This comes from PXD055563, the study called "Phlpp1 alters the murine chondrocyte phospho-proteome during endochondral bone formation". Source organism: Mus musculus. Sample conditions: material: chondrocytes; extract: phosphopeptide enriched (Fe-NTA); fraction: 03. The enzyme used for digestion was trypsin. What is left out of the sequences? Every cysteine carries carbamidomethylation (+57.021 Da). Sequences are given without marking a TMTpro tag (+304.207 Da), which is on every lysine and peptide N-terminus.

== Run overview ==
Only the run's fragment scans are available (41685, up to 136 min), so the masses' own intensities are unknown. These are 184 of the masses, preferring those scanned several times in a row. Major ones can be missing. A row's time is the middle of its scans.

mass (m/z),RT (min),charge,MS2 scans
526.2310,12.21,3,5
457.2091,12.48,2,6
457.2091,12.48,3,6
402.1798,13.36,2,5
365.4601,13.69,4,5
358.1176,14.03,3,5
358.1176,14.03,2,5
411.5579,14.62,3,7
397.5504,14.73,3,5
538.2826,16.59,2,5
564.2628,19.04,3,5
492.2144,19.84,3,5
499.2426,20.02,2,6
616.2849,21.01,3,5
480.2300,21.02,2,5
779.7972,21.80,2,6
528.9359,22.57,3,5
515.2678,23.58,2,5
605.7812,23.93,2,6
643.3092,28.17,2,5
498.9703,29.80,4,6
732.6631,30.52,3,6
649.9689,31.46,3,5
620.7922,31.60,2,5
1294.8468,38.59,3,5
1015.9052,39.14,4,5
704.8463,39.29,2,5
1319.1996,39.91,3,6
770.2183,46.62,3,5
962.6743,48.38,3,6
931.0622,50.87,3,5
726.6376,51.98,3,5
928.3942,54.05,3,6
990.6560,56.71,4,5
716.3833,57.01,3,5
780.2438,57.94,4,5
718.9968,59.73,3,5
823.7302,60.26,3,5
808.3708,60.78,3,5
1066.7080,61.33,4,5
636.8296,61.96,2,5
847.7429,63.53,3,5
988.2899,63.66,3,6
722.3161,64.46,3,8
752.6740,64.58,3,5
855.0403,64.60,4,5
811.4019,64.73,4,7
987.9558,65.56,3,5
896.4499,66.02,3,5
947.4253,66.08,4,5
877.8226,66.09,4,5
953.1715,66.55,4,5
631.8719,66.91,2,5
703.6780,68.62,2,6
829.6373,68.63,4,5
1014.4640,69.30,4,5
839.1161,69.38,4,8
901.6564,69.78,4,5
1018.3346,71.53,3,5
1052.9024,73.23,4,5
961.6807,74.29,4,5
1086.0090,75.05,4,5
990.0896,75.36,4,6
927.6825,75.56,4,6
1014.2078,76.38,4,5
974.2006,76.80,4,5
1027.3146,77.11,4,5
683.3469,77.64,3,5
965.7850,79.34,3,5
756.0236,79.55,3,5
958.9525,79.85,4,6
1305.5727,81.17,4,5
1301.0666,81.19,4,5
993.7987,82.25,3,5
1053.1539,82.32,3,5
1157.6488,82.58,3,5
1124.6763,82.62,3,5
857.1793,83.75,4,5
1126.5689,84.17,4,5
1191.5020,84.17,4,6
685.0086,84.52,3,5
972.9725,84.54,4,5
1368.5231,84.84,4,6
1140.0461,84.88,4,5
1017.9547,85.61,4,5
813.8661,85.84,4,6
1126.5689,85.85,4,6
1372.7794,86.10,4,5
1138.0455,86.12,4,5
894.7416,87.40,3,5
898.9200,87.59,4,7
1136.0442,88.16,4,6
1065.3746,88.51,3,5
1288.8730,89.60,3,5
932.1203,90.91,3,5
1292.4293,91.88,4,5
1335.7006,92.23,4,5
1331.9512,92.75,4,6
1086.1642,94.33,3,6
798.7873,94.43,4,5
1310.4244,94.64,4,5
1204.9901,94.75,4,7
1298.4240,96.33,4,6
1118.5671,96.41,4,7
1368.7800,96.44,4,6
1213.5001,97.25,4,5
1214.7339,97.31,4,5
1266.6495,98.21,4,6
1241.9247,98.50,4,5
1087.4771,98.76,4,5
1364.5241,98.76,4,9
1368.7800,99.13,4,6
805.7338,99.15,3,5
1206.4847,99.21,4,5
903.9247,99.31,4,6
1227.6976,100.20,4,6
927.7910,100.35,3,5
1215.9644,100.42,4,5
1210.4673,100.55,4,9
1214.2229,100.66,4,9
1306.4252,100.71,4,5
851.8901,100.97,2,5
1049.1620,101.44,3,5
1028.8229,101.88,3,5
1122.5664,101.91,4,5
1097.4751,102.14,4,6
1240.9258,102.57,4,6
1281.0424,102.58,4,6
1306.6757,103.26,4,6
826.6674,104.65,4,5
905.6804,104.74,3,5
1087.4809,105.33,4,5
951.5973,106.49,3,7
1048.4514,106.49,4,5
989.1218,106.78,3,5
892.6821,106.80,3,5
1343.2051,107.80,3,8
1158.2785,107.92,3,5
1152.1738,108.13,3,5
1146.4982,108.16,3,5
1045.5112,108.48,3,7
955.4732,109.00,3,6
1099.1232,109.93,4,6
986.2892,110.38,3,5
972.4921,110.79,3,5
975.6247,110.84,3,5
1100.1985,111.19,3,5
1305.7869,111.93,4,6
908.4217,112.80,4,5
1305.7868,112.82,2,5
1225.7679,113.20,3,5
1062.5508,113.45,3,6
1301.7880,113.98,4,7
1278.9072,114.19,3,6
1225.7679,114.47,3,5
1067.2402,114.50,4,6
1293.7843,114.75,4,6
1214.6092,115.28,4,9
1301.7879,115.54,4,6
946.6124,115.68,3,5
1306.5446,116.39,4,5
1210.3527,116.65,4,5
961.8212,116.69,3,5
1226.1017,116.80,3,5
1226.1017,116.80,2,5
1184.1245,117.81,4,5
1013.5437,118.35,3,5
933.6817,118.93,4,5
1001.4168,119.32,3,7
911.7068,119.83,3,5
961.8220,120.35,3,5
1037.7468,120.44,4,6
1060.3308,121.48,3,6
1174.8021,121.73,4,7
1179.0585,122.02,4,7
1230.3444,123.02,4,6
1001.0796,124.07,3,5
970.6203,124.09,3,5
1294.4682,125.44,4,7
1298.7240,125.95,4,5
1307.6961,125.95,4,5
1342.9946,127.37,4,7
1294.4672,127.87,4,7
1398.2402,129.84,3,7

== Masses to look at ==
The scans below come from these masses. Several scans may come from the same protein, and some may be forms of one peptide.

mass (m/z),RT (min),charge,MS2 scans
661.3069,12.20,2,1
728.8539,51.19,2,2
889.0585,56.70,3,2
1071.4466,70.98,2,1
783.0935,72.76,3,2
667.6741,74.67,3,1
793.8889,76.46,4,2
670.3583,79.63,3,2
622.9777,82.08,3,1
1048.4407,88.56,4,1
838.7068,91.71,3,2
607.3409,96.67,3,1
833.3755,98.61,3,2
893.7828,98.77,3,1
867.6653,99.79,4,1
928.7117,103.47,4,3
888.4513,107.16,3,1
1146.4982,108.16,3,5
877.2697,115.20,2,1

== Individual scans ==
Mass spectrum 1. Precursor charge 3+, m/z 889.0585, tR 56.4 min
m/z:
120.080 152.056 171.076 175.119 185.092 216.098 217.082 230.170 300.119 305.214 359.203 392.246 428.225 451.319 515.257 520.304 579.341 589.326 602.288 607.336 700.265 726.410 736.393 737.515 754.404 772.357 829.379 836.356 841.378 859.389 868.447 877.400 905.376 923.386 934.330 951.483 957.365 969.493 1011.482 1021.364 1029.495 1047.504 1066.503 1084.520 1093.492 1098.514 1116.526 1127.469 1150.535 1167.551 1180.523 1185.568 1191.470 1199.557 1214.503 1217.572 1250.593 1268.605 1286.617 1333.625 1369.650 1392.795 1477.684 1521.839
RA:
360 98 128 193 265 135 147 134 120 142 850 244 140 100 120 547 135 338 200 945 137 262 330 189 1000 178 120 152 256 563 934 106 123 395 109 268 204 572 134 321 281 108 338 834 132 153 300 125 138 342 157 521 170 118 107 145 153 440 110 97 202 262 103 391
Fragment ions: y1 at 175.12 | y3 at 359.20 | y6 at 700.27 | y8 at 934.33 | y9 at 1021.36 | y11 at 1191.47 | b1 at 392.25 | b2 at 520.30 | b3 at 607.34 | b4 at 754.40 | b5 at 868.45 | b6 at 969.49 | b7 at 1084.52 | b8 at 1185.57 | b9 at 1286.62 | y4-H3PO4 at 428.23 | y5-H3PO4 at 515.26 | y6-H3PO4 at 602.29 | y8-H3PO4 at 836.36 | y9-H3PO4 at 923.39 | y9-CH4SO at 957.37 | y11-H3PO4 at 1093.49 | y11-CH4SO at 1127.47 | y12-H3PO4 at 1180.52 | y12-CH4SO at 1214.50 | b3-H2O at 589.33 | b4-H2O at 736.39 | b6-H2O at 951.48 | b7-H2O at 1066.50 | b8-H2O at 1167.55 | b9-H2O at 1268.61 | b10-H2O at 1369.65 | a3 at 579.34 | a4 at 726.41 | internal PS at 185.09 | internal QS at 216.10 | internal TD at 217.08 | immonium F at 120.08 | cleaved tag at 305.21
Suggested sequence: SQSFNTDTTTSGISSM(ox)SSS(ph)PSR 0.98
Protein: Rapamycin-insensitive companion of mTOR (Rictor, Q6QI06)

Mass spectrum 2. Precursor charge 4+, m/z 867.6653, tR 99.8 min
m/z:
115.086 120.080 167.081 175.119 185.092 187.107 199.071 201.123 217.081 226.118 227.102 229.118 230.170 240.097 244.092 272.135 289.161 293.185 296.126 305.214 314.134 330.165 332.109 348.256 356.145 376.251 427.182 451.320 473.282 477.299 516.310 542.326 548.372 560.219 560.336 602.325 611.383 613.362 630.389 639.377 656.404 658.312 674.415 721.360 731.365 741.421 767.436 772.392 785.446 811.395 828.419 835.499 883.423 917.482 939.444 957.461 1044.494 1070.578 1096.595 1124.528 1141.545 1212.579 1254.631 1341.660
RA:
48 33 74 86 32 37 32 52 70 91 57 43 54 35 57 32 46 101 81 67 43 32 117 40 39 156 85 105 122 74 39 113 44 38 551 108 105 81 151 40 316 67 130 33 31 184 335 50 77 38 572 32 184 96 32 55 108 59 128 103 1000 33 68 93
Fragment ions: y1 at 175.12 | y2 at 289.16 | y4 at 473.28 | y5 at 602.33 | y6 at 731.37 | y7 at 828.42 | y8 at 957.46 | y9 at 1044.49 | y10 at 1141.55 | y11 at 1254.63 | y12 at 1341.66 | b1 at 376.25 | b2 at 477.30 | b3 at 658.31 | b5 at 883.42 | b8 at 1212.58 | y2-NH3 at 272.14 | y7-NH3 at 811.40 | y8-H2O at 939.44 | y10-NH3 at 1124.53 | b3-H3PO4 at 560.34 | b5-H3PO4 at 785.45 | a1 at 348.26 | internal PS-H2O at 167.08 | internal PS at 185.09 | internal VS at 187.11 | internal TD-H2O at 199.07 | internal SL at 201.12 | internal TD at 217.08 | internal PQ at 226.12 | internal EP at 227.10 | internal DL at 229.12 | internal DQ at 244.09 | internal PSE-H2O at 296.13 | internal PSE at 314.13 | internal LTD at 330.17 | internal SED at 332.11 | internal EPE at 356.15 | internal PEEA at 427.18 | cleaved tag at 305.21
Suggested sequence: ATT(ph)PQLTDVSEDLDQQSLPSEPEEALNR 0.98
Protein: Reticulophagy regulator 2 (Retreg2, Q6NS82)

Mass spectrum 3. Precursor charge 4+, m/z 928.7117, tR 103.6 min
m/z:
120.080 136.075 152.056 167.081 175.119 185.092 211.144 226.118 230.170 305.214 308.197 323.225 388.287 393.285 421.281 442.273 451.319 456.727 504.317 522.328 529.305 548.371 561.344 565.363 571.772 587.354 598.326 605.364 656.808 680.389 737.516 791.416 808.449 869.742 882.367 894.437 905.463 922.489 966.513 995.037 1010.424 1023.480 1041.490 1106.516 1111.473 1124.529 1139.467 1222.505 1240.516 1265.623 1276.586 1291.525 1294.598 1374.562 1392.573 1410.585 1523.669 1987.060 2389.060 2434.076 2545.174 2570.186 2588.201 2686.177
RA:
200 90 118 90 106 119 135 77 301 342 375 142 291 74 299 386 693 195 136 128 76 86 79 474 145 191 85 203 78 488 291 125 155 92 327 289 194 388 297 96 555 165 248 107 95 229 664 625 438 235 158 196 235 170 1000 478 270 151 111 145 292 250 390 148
Fragment ions: y1 at 451.32 | y2 at 565.36 | y3 at 680.39 | y4 at 808.45 | y5 at 922.49 | y8 at 1265.62 | y15 at 1987.06 | b1 at 442.27 | b2 at 529.31 | b5 at 882.37 | b6 at 1010.42 | b7 at 1139.47 | b8 at 1240.52 | y4-NH3 at 791.42 | y5-NH3 at 905.46 | b3-H3PO4 at 598.33 | b6-H3PO4²⁺ at 456.73 | b7-H3PO4 at 1041.49 | b8-H2O at 1222.51 | b8-H3PO4²⁺ at 571.77 | b10-H2O at 1410.59 | b11-H2O at 1523.67 | a7 at 1111.47 | internal PS-H2O at 167.08 | internal PS at 185.09 | internal LP at 211.14 | internal PPL at 308.20 | internal PPLL at 421.28 | internal PPLLT at 522.33 | internal PSPPLL at 605.36 | cleaved tag at 305.21
Suggested sequence: HSS(ph)GEQETSTLPSPPLLTTVEDVNQDNK 0.95
Protein: Granule associated Rac and RHOG effector 1 (Garre1, Q8C5X1)

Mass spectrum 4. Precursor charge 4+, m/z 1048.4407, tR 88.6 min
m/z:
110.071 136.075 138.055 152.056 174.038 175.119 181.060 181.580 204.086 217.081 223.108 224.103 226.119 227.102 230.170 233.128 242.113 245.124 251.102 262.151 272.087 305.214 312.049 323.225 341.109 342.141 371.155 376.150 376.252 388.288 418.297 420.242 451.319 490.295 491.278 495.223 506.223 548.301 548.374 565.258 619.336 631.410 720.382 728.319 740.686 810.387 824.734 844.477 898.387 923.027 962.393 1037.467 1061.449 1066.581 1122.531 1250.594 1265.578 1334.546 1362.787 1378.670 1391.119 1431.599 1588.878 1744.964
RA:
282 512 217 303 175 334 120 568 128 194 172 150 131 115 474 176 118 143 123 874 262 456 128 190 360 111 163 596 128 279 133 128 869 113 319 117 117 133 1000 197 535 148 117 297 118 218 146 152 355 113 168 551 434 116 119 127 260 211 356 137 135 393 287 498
Fragment ions: y1 at 175.12 | y2 at 262.15 | y5 at 565.26 | y6 at 728.32 | y8 at 962.39 | b1 at 376.25 | b2 at 491.28 | b3 at 548.30 | b4 at 619.34 | b5 at 720.38 | b8 at 1037.47 | b10 at 1265.58 | b11 at 1378.67 | y2-NH3 at 245.12 | y8-CH4SO at 898.39 | y9-CH4SO at 1061.45 | internal APG at 226.12 | immonium H at 110.07 | immonium Y at 136.08 | cleaved tag at 305.21
Suggested sequence: ADGATSDDLDLHDDRLSYLS(ph)APGS(ph)EYSM(ox)YSTDSR 0.15 / ADGATSDDLDLHDDRLS(ph)YLSAPGS(ph)EYSM(ox)YSTDSR 0.10 / ADGATSDDLDLHDDRLS(ph)YLS(ph)APGSEYSM(ox)YSTDSR 0.10 / ADGATSDDLDLHDDRLSY(ph)LSAPGSEY(ph)SM(ox)YSTDSR 0.05
The doubt is over which residue is modified.
Protein: Tight junction protein 1 (Tjp1, P39447), if the peptide is right

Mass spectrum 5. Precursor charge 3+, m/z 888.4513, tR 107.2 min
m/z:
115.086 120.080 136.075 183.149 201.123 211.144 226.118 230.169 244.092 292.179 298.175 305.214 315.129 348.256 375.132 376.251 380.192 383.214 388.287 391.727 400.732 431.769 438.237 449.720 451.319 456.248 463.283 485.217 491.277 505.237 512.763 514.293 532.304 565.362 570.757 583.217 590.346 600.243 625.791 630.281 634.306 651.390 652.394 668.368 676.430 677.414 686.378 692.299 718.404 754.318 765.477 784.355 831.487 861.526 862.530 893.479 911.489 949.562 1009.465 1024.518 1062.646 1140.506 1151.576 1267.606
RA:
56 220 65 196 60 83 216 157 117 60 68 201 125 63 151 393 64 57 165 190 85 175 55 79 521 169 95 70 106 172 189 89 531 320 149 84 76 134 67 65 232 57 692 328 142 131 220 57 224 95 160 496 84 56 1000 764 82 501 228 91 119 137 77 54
Fragment ions: y1 at 451.32 | y2 at 565.36 | y3 at 652.39 | y4 at 765.48 | y5 at 862.53 | y5²⁺ at 431.77 | y6 at 949.56 | y7 at 1062.65 | b1 at 376.25 | b2 at 463.28 | b3 at 630.28 | b5 at 784.36 | b7 at 1009.47 | b8 at 1140.51 | b3-H3PO4 at 532.30 | b5-H3PO4 at 686.38 | b7-H3PO4 at 911.49 | a1 at 348.26 | internal PL-CO at 183.15 | internal LS at 201.12 | internal PL at 211.14 | internal PQ at 226.12 | internal QD at 244.09 | internal LSP at 298.18 | internal QDA at 315.13 | internal MQD at 375.13 | internal PGPQ at 380.19 | internal PQMQ at 485.22 | internal PQMQD at 600.24 | immonium F at 120.08 | cleaved tag at 305.21
Suggested sequence: ASS(ph)PGPQMQDAFLSPLSNK 0.98
Protein: Guanine nucleotide exchange factor subunit RIC1 (Ric1, Q69ZJ7)

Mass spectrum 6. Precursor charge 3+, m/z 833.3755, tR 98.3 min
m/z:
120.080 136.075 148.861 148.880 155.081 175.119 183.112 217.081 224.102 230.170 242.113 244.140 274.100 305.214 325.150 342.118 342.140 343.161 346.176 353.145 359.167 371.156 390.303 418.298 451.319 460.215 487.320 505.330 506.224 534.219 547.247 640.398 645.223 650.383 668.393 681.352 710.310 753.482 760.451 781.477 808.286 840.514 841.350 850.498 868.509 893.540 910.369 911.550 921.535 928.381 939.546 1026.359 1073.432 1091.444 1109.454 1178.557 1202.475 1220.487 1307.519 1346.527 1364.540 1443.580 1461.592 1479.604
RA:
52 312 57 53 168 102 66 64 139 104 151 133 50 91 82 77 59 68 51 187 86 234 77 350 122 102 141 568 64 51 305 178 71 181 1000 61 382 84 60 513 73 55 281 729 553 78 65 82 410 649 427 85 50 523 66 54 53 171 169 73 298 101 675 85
Fragment ions: y1 at 175.12 | y2 at 342.12 | y5 at 645.22 | y6 at 808.29 | y8 at 1026.36 | b1 at 418.30 | b2 at 505.33 | b3 at 668.39 | b4 at 781.48 | b5 at 868.51 | b6 at 939.55 | y2-H3PO4 at 244.14 | y3-H3PO4 at 359.17 | y4-H3PO4 at 460.22 | y5-H3PO4 at 547.25 | y6-H3PO4 at 710.31 | y7-H3PO4 at 841.35 | y8-H3PO4 at 928.38 | y9-H3PO4 at 1091.44 | y10-H3PO4 at 1220.49 | y11-H3PO4 at 1307.52 | y12-H3PO4 at 1364.54 | y13-H3PO4 at 1461.59 | b2-H2O at 487.32 | b3-H2O at 650.38 | b5-H2O at 850.50 | b6-H2O at 921.54 | a1 at 390.30 | a3 at 640.40 | a4 at 753.48 | a5 at 840.51 | a6 at 911.55 | internal PG at 155.08 | internal SE at 217.08 | internal PGS-H2O at 224.10 | internal PGS at 242.11 | internal PGSE at 371.16 | internal PGSEY at 534.22 | immonium Y at 136.08 | cleaved tag at 305.21
Suggested sequence: LSYLSAPGSEYSMYSTDS(ph)R 0.99
Protein: Tight junction protein 1 (Tjp1, P39447)

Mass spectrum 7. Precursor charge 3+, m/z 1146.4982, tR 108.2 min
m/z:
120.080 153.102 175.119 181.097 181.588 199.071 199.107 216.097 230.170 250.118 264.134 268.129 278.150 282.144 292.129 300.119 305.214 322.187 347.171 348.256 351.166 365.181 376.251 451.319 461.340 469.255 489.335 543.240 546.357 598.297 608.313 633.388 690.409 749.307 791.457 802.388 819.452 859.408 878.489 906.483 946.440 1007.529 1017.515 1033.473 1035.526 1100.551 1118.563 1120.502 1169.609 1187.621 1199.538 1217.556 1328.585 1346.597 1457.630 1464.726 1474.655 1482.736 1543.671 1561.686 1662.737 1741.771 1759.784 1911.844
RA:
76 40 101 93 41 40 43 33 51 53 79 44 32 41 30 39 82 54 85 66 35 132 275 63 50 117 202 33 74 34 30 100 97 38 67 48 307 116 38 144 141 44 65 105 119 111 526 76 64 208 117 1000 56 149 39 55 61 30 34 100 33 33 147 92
Fragment ions: y1 at 175.12 | y2 at 322.19 | y3 at 469.26 | y4 at 598.30 | y6 at 802.39 | y7 at 859.41 | y8 at 946.44 | y9 at 1033.47 | y10 at 1120.50 | y11 at 1217.56 | y12 at 1346.60 | y13 at 1474.66 | y14 at 1561.69 | y15 at 1662.74 | y16 at 1759.78 | b1 at 376.25 | b2 at 489.34 | b3 at 546.36 | b4 at 633.39 | b5 at 690.41 | b6 at 819.45 | b7 at 906.48 | b8 at 1035.53 | y11-H2O at 1199.54 | y12-H2O at 1328.59 | y13-NH3 at 1457.63 | y14-H2O at 1543.67 | y16-H2O at 1741.77 | b8-H2O at 1017.52 | b9-H3PO4 at 1118.56 | a1 at 348.26 | a2 at 461.34 | a6 at 791.46 | a7 at 878.49 | a8 at 1007.53 | internal PT-H2O at 181.10 | internal PT at 199.11 | internal SQ at 216.10 | internal PPS-H2O at 264.13 | internal PPS at 282.14 | internal PTSQE at 543.24 | immonium F at 120.08 | cleaved tag at 305.21
Suggested sequence: AIGSGESET(ph)PPST(ph)PTSQEPSSSGGFEFFR 0.75 / AIGSGESET(ph)PPS(ph)TPTSQEPSSSGGFEFFR 0.25
The doubt is over which residue is modified.
Protein: Guanine nucleotide exchange factor subunit RIC1 (Ric1, Q69ZJ7)

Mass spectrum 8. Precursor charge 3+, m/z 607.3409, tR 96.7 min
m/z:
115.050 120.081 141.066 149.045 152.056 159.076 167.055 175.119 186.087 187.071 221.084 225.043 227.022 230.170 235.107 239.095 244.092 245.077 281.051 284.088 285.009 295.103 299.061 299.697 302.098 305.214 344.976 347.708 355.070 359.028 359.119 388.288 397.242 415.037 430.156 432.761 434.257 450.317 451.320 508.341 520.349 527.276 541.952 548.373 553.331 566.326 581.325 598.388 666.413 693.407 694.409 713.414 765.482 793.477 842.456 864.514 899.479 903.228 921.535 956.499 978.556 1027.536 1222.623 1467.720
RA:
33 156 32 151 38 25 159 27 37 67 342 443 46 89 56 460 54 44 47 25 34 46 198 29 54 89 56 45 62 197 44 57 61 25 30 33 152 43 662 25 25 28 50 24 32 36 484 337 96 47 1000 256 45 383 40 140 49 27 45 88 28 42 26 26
Fragment ions: y1 at 451.32 | y2 at 598.39 | y2²⁺ at 299.70 | y3 at 713.41 | y4 at 842.46 | y5 at 899.48 | y6 at 956.50 | y7 at 1027.54 | b1 at 434.26 | b2 at 581.33 | b3 at 694.41 | b4 at 793.48 | b5 at 864.51 | b6 at 921.54 | b7 at 978.56 | b9 at 1222.62 | a2 at 553.33 | a3 at 666.41 | a4 at 765.48 | internal GG at 115.05 | internal GE-CO at 159.08 | internal AGG at 186.09 | internal GE at 187.07 | internal GGE at 244.09 | internal ED at 245.08 | internal GED-H2O at 284.09 | internal GED at 302.10 | internal GGED at 359.12 | immonium F at 120.08 | cleaved tag at 305.21
Suggested sequence: EFLVAGGEDFK 0.99
Protein: Serine-threonine kinase receptor-associated protein (Strap, Q9Z1Z2)

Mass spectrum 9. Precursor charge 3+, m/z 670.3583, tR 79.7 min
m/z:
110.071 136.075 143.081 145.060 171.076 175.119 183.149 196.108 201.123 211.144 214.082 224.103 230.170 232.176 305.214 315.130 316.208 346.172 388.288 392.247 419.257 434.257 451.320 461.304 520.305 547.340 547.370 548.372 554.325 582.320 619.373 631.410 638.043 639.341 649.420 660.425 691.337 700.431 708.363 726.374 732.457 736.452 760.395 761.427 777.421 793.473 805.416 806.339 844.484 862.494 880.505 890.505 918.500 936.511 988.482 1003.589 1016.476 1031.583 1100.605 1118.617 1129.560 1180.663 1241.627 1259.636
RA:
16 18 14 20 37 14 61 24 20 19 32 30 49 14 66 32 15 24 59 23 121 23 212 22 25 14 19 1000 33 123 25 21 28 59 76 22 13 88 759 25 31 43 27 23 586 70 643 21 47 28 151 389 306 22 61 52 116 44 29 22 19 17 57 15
Fragment ions: y1 at 451.32 | y2 at 548.37 | y3 at 649.42 | y4 at 736.45 | y5 at 793.47 | y6 at 880.51 | b1 at 419.26 | b2 at 582.32 | b3 at 639.34 | b4 at 806.34 | b6 at 1016.48 | b7 at 1129.56 | y3-H2O at 631.41 | y3-H2O²⁺ at 316.21 | y6-H2O at 862.49 | b4-H3PO4 at 708.36 | b5-H3PO4 at 805.42 | b6-H3PO4 at 918.50 | b7-H3PO4 at 1031.58 | b8-H3PO4 at 1118.62 | a2 at 554.33 | a6 at 988.48 | internal SG at 145.06 | internal PL-CO at 183.15 | internal IS at 201.12 | internal PL at 211.14 | immonium Y at 136.08 | cleaved tag at 305.21
Suggested sequence: NYGS(ph)PLISGSTPK 0.99
Protein: Mediator of RNA polymerase II transcription subunit 1 (Med1, Q925J9)

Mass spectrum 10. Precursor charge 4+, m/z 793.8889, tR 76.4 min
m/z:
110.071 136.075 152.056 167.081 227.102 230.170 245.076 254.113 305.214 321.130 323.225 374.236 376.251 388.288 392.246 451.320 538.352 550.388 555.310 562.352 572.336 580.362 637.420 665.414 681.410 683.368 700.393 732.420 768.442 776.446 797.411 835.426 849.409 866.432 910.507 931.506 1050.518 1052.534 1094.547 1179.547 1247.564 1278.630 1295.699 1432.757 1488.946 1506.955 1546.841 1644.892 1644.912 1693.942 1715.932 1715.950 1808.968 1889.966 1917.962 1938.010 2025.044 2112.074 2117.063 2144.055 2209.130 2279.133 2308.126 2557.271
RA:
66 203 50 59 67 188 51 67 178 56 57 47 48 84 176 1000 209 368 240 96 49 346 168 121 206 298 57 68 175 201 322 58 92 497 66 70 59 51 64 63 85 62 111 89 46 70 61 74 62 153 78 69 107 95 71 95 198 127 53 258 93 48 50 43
Fragment ions: y1 at 451.32 | y2 at 580.36 | y3 at 681.41 | y4 at 768.44 | y5 at 931.51 | y12 at 1693.94 | y13 at 1808.97 | y14 at 1938.01 | y15 at 2025.04 | y16 at 2112.07 | y17 at 2209.13 | b1 at 392.25 | b2 at 555.31 | b3 at 683.37 | b4 at 797.41 | y2-H2O at 562.35 | b5-H3PO4 at 866.43 | b7-H3PO4 at 1050.52 | b15-H3PO4 at 1917.96 | b17-H3PO4 at 2144.06 | internal PE at 227.10 | internal ED at 245.08 | immonium Y at 136.08 | cleaved tag at 305.21
Suggested sequence: SYQNS(ph)PSSEDGIRPLPEYSTEK 0.95
Protein: Mediator of RNA polymerase II transcription subunit 1 (Med1, Q925J9)

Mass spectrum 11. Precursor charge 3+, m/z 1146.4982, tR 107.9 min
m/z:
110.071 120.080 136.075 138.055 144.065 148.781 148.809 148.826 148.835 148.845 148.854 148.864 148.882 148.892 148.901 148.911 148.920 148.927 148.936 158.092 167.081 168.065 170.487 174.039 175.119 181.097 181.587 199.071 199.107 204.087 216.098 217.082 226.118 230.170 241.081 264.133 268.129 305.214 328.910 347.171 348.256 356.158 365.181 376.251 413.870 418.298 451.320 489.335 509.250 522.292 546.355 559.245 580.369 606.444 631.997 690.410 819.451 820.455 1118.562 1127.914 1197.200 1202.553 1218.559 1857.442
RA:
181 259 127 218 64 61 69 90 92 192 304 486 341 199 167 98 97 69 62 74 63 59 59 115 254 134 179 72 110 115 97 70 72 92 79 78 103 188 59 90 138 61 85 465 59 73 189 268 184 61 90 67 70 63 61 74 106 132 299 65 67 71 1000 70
Fragment ions: y1 at 175.12 | b1 at 376.25 | b2 at 489.34 | b3 at 546.36 | b5 at 690.41 | b6 at 819.45 | y1-NH3 at 158.09 | b9-H3PO4 at 1118.56 | a1 at 348.26 | immonium F at 120.08 | cleaved tag at 305.21
Suggested sequence: AIGSGES(ph)ETPPST(ph)PTSQEPSSSGGFEFFR 0.15 / AIGSGESET(ph)PPST(ph)PTSQEPSSSGGFEFFR 0.10 / AIGSGES(ph)ETPPS(ph)TPTSQEPSSSGGFEFFR 0.05 / AIGSGES(ph)ETPPSTPTS(ph)QEPSSSGGFEFFR 0.05
The doubt is over which residue is modified.
Protein: Guanine nucleotide exchange factor subunit RIC1 (Ric1, Q69ZJ7), if the peptide is right

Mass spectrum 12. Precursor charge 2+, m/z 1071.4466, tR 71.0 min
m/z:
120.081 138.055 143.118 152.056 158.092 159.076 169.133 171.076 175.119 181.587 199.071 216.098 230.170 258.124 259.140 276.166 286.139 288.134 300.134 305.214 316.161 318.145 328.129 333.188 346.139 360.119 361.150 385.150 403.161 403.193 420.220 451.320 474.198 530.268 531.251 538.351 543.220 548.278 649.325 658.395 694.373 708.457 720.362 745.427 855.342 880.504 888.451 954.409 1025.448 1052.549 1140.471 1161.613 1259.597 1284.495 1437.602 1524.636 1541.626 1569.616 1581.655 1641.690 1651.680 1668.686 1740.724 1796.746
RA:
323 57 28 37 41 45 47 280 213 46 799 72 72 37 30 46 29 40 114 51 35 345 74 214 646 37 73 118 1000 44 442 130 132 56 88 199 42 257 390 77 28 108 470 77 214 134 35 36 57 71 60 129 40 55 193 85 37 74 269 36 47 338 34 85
Fragment ions: no assignments
Suggested sequence: no reliable match

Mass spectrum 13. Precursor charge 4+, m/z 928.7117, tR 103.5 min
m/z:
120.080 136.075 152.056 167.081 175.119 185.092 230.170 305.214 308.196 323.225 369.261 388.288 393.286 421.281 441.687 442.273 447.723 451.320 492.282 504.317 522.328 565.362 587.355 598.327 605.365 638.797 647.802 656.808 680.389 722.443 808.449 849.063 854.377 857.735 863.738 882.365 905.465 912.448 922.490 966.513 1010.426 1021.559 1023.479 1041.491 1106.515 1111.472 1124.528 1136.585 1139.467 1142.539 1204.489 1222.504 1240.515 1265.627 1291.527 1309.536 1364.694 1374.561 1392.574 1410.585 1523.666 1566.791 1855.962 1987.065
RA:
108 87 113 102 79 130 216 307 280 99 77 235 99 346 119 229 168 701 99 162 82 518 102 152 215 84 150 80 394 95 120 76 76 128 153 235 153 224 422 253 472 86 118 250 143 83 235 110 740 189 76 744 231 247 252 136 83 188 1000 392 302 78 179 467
The same precursor as scan 3 and at about the same time. The peaks in common include that scan's b8, y1, y2, y3, y4, y5, y8 and y15.
Fragment ions: y1 at 451.32 | y2 at 565.36 | y3 at 680.39 | y4 at 808.45 | y5 at 922.49 | y6 at 1021.56 | y7 at 1136.59 | y8 at 1265.63 | y9 at 1364.69 | y11 at 1566.79 | y15 at 1987.07 | b1 at 442.27 | b5 at 882.37 | b5²⁺ at 441.69 | b6 at 1010.43 | b7 at 1139.47 | b8 at 1240.52 | y5-NH3 at 905.47 | b3-H3PO4 at 598.33 | b6-H3PO4 at 912.45 | b7-H3PO4 at 1041.49 | b8-H3PO4 at 1142.54 | b8-H2O at 1222.50 | b9-H2O at 1309.54 | b10-H2O at 1410.59 | b11-H2O at 1523.67 | b13-H2O²⁺ at 854.38 | a7 at 1111.47 | internal PS-H2O at 167.08 | internal PS at 185.09 | internal PPL at 308.20 | internal PPLL at 421.28 | internal PSPPL at 492.28 | internal PPLLT at 522.33 | internal PSPPLL at 605.37 | cleaved tag at 305.21
Suggested sequence: HSS(ph)GEQETSTLPSPPLLTTVEDVNQDNK 0.55 / HS(ph)SGEQETSTLPSPPLLTTVEDVNQDNK 0.45
The doubt is over which residue is modified.
Protein: Granule associated Rac and RHOG effector 1 (Garre1, Q8C5X1)

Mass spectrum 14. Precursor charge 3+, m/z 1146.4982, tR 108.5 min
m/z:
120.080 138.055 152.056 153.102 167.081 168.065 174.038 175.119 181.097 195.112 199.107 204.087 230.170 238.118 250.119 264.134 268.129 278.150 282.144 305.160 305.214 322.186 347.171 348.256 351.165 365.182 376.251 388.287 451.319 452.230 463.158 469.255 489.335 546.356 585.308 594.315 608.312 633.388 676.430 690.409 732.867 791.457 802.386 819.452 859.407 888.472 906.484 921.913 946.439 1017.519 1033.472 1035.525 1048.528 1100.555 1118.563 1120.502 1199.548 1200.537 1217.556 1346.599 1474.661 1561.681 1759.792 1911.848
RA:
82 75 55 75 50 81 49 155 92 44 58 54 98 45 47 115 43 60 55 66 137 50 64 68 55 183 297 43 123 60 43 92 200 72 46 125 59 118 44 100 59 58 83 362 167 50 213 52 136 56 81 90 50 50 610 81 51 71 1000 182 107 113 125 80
Fragment ions: y1 at 175.12 | y2 at 322.19 | y3 at 469.26 | y6 at 802.39 | y7 at 859.41 | y8 at 946.44 | y9 at 1033.47 | y10 at 1120.50 | y11 at 1217.56 | y12 at 1346.60 | y13 at 1474.66 | y14 at 1561.68 | y16 at 1759.79 | b1 at 376.25 | b2 at 489.34 | b3 at 546.36 | b4 at 633.39 | b5 at 690.41 | b6 at 819.45 | b7 at 906.48 | b8 at 1035.53 | y2-NH3 at 305.16 | y3-NH3 at 452.23 | y11-H2O at 1199.55 | y11-NH3 at 1200.54 | y17-H3PO4²⁺ at 921.91 | b7-H2O at 888.47 | b8-H2O at 1017.52 | b9-H3PO4 at 1118.56 | a1 at 348.26 | a6 at 791.46 | internal PT-H2O at 181.10 | internal PP at 195.11 | internal PT at 199.11 | internal PPS-H2O at 264.13 | internal PPS at 282.14 | internal T(ph)PPS at 463.16 | immonium F at 120.08 | cleaved tag at 305.21
Suggested sequence: AIGSGESET(ph)PPST(ph)PTSQEPSSSGGFEFFR 0.80 / AIGSGESET(ph)PPS(ph)TPTSQEPSSSGGFEFFR 0.10
The doubt is over which residue is modified.
Protein: Guanine nucleotide exchange factor subunit RIC1 (Ric1, Q69ZJ7)

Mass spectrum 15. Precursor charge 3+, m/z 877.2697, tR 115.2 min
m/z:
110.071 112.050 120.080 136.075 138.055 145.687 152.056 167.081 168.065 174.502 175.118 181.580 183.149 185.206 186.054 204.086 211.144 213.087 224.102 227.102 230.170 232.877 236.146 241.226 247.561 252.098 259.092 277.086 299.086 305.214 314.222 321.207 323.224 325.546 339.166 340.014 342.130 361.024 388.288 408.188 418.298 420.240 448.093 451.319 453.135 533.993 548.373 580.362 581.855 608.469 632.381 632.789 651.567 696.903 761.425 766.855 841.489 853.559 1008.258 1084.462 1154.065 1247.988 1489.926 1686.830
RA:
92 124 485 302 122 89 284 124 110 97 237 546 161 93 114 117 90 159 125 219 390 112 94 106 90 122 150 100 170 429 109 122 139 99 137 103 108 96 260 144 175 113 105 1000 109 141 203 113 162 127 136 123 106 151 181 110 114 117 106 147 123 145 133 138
Fragment ions: no assignments
Suggested sequence: unidentified

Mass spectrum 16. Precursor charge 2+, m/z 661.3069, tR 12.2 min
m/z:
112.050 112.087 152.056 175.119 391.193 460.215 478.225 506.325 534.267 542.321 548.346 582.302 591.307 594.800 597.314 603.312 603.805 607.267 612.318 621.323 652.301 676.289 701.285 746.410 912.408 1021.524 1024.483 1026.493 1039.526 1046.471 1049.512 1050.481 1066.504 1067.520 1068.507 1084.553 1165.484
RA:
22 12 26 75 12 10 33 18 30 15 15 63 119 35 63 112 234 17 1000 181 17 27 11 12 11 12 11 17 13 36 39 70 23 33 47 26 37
Fragment ions: y1 at 175.12 | y3 at 391.19 | y4 at 478.23 | y5 at 607.27 | b2 at 548.35 | y4-H2O at 460.22 | y6-H3PO4 at 676.29 | b4-H3PO4 at 746.41 | b7-H3PO4 at 1049.51 | precursor-H3PO4²⁺ at 612.32 | precursor-H2O²⁺ at 652.30 | immonium R-NH3 at 112.09
Suggested sequence: SRS(ph)ESSER 0.95
Protein: RNA-binding protein 27 (Rbm27, Q5SFM8)

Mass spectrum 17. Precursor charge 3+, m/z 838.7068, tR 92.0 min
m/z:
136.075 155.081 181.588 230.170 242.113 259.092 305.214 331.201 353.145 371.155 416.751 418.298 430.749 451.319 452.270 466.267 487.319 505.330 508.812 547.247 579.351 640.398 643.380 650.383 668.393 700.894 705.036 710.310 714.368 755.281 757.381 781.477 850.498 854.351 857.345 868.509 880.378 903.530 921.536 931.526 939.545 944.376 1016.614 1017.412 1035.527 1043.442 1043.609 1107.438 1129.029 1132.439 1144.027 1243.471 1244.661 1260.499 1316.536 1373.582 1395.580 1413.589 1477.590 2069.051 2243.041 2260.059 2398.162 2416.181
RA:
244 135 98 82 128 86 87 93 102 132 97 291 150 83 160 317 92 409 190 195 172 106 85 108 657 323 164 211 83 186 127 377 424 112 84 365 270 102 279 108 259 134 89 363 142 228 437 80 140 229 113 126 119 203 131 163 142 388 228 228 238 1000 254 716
Fragment ions: b1 at 418.30 | b2 at 505.33 | b3 at 668.39 | b4 at 781.48 | b5 at 868.51 | b6 at 939.55 | y5-H3PO4 at 547.25 | y6-H3PO4 at 710.31 | y7-H3PO4 at 857.35 | y8-H3PO4 at 944.38 | y9-H3PO4 at 1107.44 | y13-H3PO4 at 1477.59 | b2-H2O at 487.32 | b3-H2O at 650.38 | b5-H2O at 850.50 | b6-H2O at 921.54 | a3 at 640.40 | internal PGS at 242.11 | internal PGSE at 371.16 | immonium Y at 136.08 | cleaved tag at 305.21
Suggested sequence: LSYLSAPGSEYSM(ox)YS(ph)TDSR 0.50 / LSYLSAPGSEYSM(ox)YST(ph)DSR 0.30 / LSYLSAPGSEYSM(ox)YSTDS(ph)R 0.20
The doubt is over which residue is modified.
Protein: Tight junction protein 1 (Tjp1, P39447)

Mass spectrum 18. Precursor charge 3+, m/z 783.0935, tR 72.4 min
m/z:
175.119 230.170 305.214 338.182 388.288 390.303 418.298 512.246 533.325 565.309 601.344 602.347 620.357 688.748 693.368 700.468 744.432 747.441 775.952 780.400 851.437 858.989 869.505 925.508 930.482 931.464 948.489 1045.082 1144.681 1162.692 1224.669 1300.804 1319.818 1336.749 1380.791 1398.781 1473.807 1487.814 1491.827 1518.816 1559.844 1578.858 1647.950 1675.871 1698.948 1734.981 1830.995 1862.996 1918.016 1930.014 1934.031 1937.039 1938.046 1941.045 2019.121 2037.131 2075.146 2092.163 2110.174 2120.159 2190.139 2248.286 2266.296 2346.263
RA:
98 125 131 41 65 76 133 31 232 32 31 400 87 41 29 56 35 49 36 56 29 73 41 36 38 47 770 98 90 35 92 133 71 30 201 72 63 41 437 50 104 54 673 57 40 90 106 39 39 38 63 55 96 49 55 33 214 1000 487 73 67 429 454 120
Fragment ions: y1 at 175.12 | y2 at 338.18 | y4 at 565.31 | y5 at 693.37 | y6 at 780.40 | y7 at 851.44 | y8 at 948.49 | y9 at 1380.79 | y10²⁺ at 747.44 | y11²⁺ at 775.95 | y12 at 1647.95 | b1 at 418.30 | b2 at 533.33 | y8-H2O at 930.48 | y8-NH3 at 931.46 | y13-H3PO4²⁺ at 858.99 | b3-H3PO4 at 602.35 | b6-H3PO4 at 869.51 | a1 at 390.30 | internal PASQQ at 512.25 | internal PGLK at 700.47 | cleaved tag at 305.21
Suggested sequence: IDS(ph)PGLKPASQQVYR 0.99
Protein: a variant or close relative of Tight junction protein 1 (Tjp1, P39447)

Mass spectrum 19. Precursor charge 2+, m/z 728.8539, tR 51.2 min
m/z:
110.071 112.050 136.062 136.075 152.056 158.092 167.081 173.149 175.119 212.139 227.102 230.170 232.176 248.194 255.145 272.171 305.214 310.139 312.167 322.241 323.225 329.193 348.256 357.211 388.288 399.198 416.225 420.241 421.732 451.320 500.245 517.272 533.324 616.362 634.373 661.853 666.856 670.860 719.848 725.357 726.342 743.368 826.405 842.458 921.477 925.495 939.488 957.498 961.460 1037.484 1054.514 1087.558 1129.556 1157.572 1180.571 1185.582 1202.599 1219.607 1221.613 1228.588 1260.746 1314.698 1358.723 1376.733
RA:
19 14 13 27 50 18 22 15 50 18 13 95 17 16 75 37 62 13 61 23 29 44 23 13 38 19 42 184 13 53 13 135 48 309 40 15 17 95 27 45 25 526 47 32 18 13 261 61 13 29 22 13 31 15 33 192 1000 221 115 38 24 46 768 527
Fragment ions: y1 at 175.12 | y2 at 272.17 | y3 at 329.19 | y4 at 416.23 | y5 at 517.27 | y7 at 743.37 | b1 at 420.24 | b2 at 533.32 | y1-NH3 at 158.09 | y2-NH3 at 255.15 | y3-NH3 at 312.17 | y4-NH3 at 399.20 | y5-NH3 at 500.25 | y7-H2O at 725.36 | y7-NH3 at 726.34 | y8-H3PO4 at 826.41 | y9-H3PO4 at 939.49 | b3-H3PO4 at 616.36 | b5-H3PO4 at 842.46 | b8-H3PO4 at 1087.56 | precursor-H2O²⁺ at 719.85 | cleaved tag at 305.21
Suggested sequence: DLT(ph)PETSGPR 0.99
Protein: Zinc finger protein 423 (Znf423, Q80TS5)

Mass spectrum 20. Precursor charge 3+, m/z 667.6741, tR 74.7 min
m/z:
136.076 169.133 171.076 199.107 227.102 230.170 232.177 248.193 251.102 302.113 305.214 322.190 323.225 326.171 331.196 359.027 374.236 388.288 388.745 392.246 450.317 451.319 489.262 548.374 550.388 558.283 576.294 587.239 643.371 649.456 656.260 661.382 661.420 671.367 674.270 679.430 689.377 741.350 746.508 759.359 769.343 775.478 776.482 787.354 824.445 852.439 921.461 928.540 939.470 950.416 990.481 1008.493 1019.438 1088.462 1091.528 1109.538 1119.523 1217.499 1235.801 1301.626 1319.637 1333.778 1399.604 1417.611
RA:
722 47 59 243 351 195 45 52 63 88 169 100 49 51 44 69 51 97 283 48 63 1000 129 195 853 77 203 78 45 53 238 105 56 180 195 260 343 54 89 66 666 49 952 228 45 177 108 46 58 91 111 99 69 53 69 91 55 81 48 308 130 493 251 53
Fragment ions: y1 at 451.32 | y2 at 550.39 | y3 at 679.43 | y4 at 776.48 | y4²⁺ at 388.75 | b2 at 587.24 | b3 at 674.27 | b4 at 787.35 | b5 at 950.42 | y3-H2O at 661.42 | b2-H3PO4 at 489.26 | b3-H3PO4 at 576.29 | b3-H2O at 656.26 | b4-H3PO4 at 689.38 | b4-H2O at 769.34 | b5-H3PO4 at 852.44 | b6-H3PO4 at 939.47 | b6-H2O at 1019.44 | a4 at 759.36 | internal TP at 199.11 | internal PE at 227.10 | internal YS at 251.10 | internal PEV at 326.17 | immonium Y at 136.08 | cleaved tag at 305.21
Suggested sequence: S(ph)DSIYSSTPEVK 0.98
Protein: Serine-threonine kinase receptor-associated protein (Strap, Q9Z1Z2)

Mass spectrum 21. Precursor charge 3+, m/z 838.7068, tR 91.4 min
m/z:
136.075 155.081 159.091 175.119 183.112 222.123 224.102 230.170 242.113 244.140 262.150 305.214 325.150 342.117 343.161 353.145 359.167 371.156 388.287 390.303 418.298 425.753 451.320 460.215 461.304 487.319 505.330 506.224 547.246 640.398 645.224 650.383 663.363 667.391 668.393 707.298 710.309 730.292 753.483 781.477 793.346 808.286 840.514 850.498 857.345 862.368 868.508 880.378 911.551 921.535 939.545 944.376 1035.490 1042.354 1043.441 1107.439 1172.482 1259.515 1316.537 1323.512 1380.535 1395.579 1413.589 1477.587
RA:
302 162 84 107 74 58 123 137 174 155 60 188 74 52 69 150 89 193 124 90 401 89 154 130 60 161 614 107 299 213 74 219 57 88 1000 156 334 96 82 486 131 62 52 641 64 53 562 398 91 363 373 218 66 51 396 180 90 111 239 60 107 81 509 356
Against scan 6, this peptide measures about 15.99 Da heavier. Recurring here: scan 6's b3, b4, b5, b6, y1, y2, y5 and y6. Shifted by that mass: scan 6's y8 to 1042.35.
Fragment ions: y1 at 175.12 | y2 at 342.12 | y5 at 645.22 | y6 at 808.29 | y8 at 1042.35 | b1 at 418.30 | b2 at 505.33 | b3 at 668.39 | b4 at 781.48 | b5 at 868.51 | b6 at 939.55 | y2-H3PO4 at 244.14 | y3-H3PO4 at 359.17 | y4-H3PO4 at 460.22 | y5-H3PO4 at 547.25 | y6-H3PO4 at 710.31 | y7-H3PO4 at 857.35 | y8-H3PO4 at 944.38 | y9-H3PO4 at 1107.44 | y11-H3PO4 at 1323.51 | y12-H3PO4 at 1380.54 | y13-H3PO4 at 1477.59 | b2-H2O at 487.32 | b3-H2O at 650.38 | b5-H2O at 850.50 | b6-H2O at 921.54 | a1 at 390.30 | a3 at 640.40 | a4 at 753.48 | a5 at 840.51 | a6 at 911.55 | internal PG at 155.08 | internal PGS-H2O at 224.10 | internal PGS at 242.11 | internal PGSE at 371.16 | immonium Y at 136.08 | cleaved tag at 305.21
Suggested sequence: LSYLSAPGSEYSM(ox)YSTDS(ph)R 0.98
Protein: Tight junction protein 1 (Tjp1, P39447)

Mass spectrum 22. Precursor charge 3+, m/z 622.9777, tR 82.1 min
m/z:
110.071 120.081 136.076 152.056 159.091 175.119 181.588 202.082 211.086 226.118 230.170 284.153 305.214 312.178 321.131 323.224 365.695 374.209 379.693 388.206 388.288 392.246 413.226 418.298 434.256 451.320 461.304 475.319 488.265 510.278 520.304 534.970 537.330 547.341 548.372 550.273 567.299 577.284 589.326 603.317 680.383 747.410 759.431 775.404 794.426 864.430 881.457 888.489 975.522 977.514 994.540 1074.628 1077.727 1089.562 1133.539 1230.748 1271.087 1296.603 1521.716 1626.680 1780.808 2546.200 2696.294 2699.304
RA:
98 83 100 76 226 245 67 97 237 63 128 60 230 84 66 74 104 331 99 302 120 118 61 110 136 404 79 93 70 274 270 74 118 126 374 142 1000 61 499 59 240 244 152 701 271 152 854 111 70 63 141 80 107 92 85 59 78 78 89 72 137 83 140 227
Fragment ions: y1 at 175.12 | y2 at 312.18 | y3 at 413.23 | y4 at 510.28 | y5 at 567.30 | y5²⁺ at 284.15 | y6 at 680.38 | y7 at 794.43 | y8 at 881.46 | y9 at 994.54 | b1 at 392.25 | b2 at 520.30 | y5-NH3 at 550.27 | y8-NH3 at 864.43 | y9-NH3 at 977.51 | b3-H3PO4 at 589.33 | b4-H3PO4 at 775.40 | b5-H3PO4 at 888.49 | b6-H3PO4 at 975.52 | b7-H3PO4 at 1089.56 | internal SN at 202.08 | immonium H at 110.07 | immonium W at 159.09 | cleaved tag at 305.21
Suggested sequence: SQS(ph)WLSNIGPTHR 0.99
Protein: Guanine nucleotide exchange factor subunit RIC1 (Ric1, Q69ZJ7)

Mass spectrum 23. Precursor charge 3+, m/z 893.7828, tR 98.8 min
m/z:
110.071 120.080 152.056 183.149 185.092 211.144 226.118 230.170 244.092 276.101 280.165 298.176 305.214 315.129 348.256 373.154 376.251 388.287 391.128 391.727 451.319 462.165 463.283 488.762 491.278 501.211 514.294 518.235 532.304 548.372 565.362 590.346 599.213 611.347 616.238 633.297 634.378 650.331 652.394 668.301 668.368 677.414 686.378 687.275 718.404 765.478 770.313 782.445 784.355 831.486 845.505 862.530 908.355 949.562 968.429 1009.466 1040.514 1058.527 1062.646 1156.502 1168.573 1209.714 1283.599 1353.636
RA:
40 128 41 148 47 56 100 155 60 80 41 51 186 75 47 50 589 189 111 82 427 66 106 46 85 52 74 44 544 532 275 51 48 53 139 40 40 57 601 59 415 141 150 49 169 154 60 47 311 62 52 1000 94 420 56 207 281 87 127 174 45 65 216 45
Relative to scan 5, this peptide measures about 15.99 Da heavier. Shared peaks include scan 5's b7, y1, y2, y3, y4, y5, y6 and y7. Moved by the same mass: scan 5's b8 to 1156.50.
Fragment ions: y1 at 451.32 | y2 at 565.36 | y3 at 652.39 | y4 at 765.48 | y5 at 862.53 | y6 at 949.56 | y7 at 1062.65 | y8 at 1209.71 | b1 at 376.25 | b2 at 463.28 | b5 at 784.36 | b7 at 1009.47 | b8 at 1156.50 | y3-H2O at 634.38 | y5-NH3 at 845.51 | b3-H3PO4 at 532.30 | b5-H3PO4 at 686.38 | b8-H3PO4 at 1058.53 | a1 at 348.26 | internal PL-CO at 183.15 | internal SP at 185.09 | internal PL at 211.14 | internal PQ at 226.12 | internal QD at 244.09 | internal QM(ox) at 276.10 | internal LSP-H2O at 280.17 | internal LSP at 298.18 | internal QDA at 315.13 | internal PQM(ox) at 373.15 | internal M(ox)QD at 391.13 | internal M(ox)QDA at 462.17 | internal PQM(ox)Q at 501.21 | internal PQM(ox)QD at 616.24 | internal PQM(ox)QDA at 687.28 | immonium F at 120.08 | cleaved tag at 305.21
Suggested sequence: ASS(ph)PGPQM(ox)QDAFLSPLSNK 0.98
Protein: Guanine nucleotide exchange factor subunit RIC1 (Ric1, Q69ZJ7)

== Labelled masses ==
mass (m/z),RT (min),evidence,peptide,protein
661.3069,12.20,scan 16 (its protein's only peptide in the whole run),SRS(ph)ESSER,Rbm27 (rests on one peptide)
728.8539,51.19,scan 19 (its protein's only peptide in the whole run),DLT(ph)PETSGPR,Znf423 (rests on one peptide)
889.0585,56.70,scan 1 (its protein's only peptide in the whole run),SQSFNTDTTTSGISSM(ox)SSS(ph)PSR,Rictor (rests on one peptide)
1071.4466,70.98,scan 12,unlabelled,-
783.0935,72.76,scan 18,IDS(ph)PGLKPASQQVYR,a variant or close relative of Tjp1
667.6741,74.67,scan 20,S(ph)DSIYSSTPEVK,Strap
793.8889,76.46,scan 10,SYQNS(ph)PSSEDGIRPLPEYSTEK,Med1
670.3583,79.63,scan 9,NYGS(ph)PLISGSTPK,Med1
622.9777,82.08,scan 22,SQS(ph)WLSNIGPTHR,Ric1
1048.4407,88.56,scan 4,ADGATSDDLDLHDDRLSYLS(ph)APGS(ph)EYSM(ox)YSTDSR (only a guess),"Tjp1, if the peptide is right"
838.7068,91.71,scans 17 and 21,LSYLSAPGSEYSM(ox)YSTDS(ph)R,Tjp1
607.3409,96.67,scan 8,EFLVAGGEDFK,Strap
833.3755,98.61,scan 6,LSYLSAPGSEYSMYSTDS(ph)R,Tjp1
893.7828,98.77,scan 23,ASS(ph)PGPQM(ox)QDAFLSPLSNK,Ric1
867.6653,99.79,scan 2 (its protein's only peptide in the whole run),ATT(ph)PQLTDVSEDLDQQSLPSEPEEALNR,Retreg2 (rests on one peptide)
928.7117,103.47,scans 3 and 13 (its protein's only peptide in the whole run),HSS(ph)GEQETSTLPSPPLLTTVEDVNQDNK,Garre1 (rests on one peptide)
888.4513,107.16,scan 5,ASS(ph)PGPQMQDAFLSPLSNK,Ric1
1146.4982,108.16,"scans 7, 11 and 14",AIGSGESET(ph)PPST(ph)PTSQEPSSSGGFEFFR (site uncertain),Ric1
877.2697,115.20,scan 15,unlabelled,-

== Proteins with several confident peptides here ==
- Scans 5, 7, 14, 22 and 23: 3 peptides of Guanine nucleotide exchange factor subunit RIC1 (Ric1, Q69ZJ7). These scans cover residues 983-1011, 1169-1181 and 1186-1204 of its 1422 residues. Scan 11 may belong here too.
- Scans 6, 17, 18 and 21: 2 peptides of Tight junction protein 1 (Tjp1, P39447) or of its close relatives. Scan 4 may belong here too.
- Scans 8 and 20: 2 peptides of Serine-threonine kinase receptor-associated protein (Strap, Q9Z1Z2). These scans cover residues 236-246 and 338-349 of its 350 residues.
- Scans 9 and 10: 2 peptides of Mediator of RNA polymerase II transcription subunit 1 (Med1, Q925J9). These scans cover residues 1432-1444 and 1477-1498 of its 1575 residues.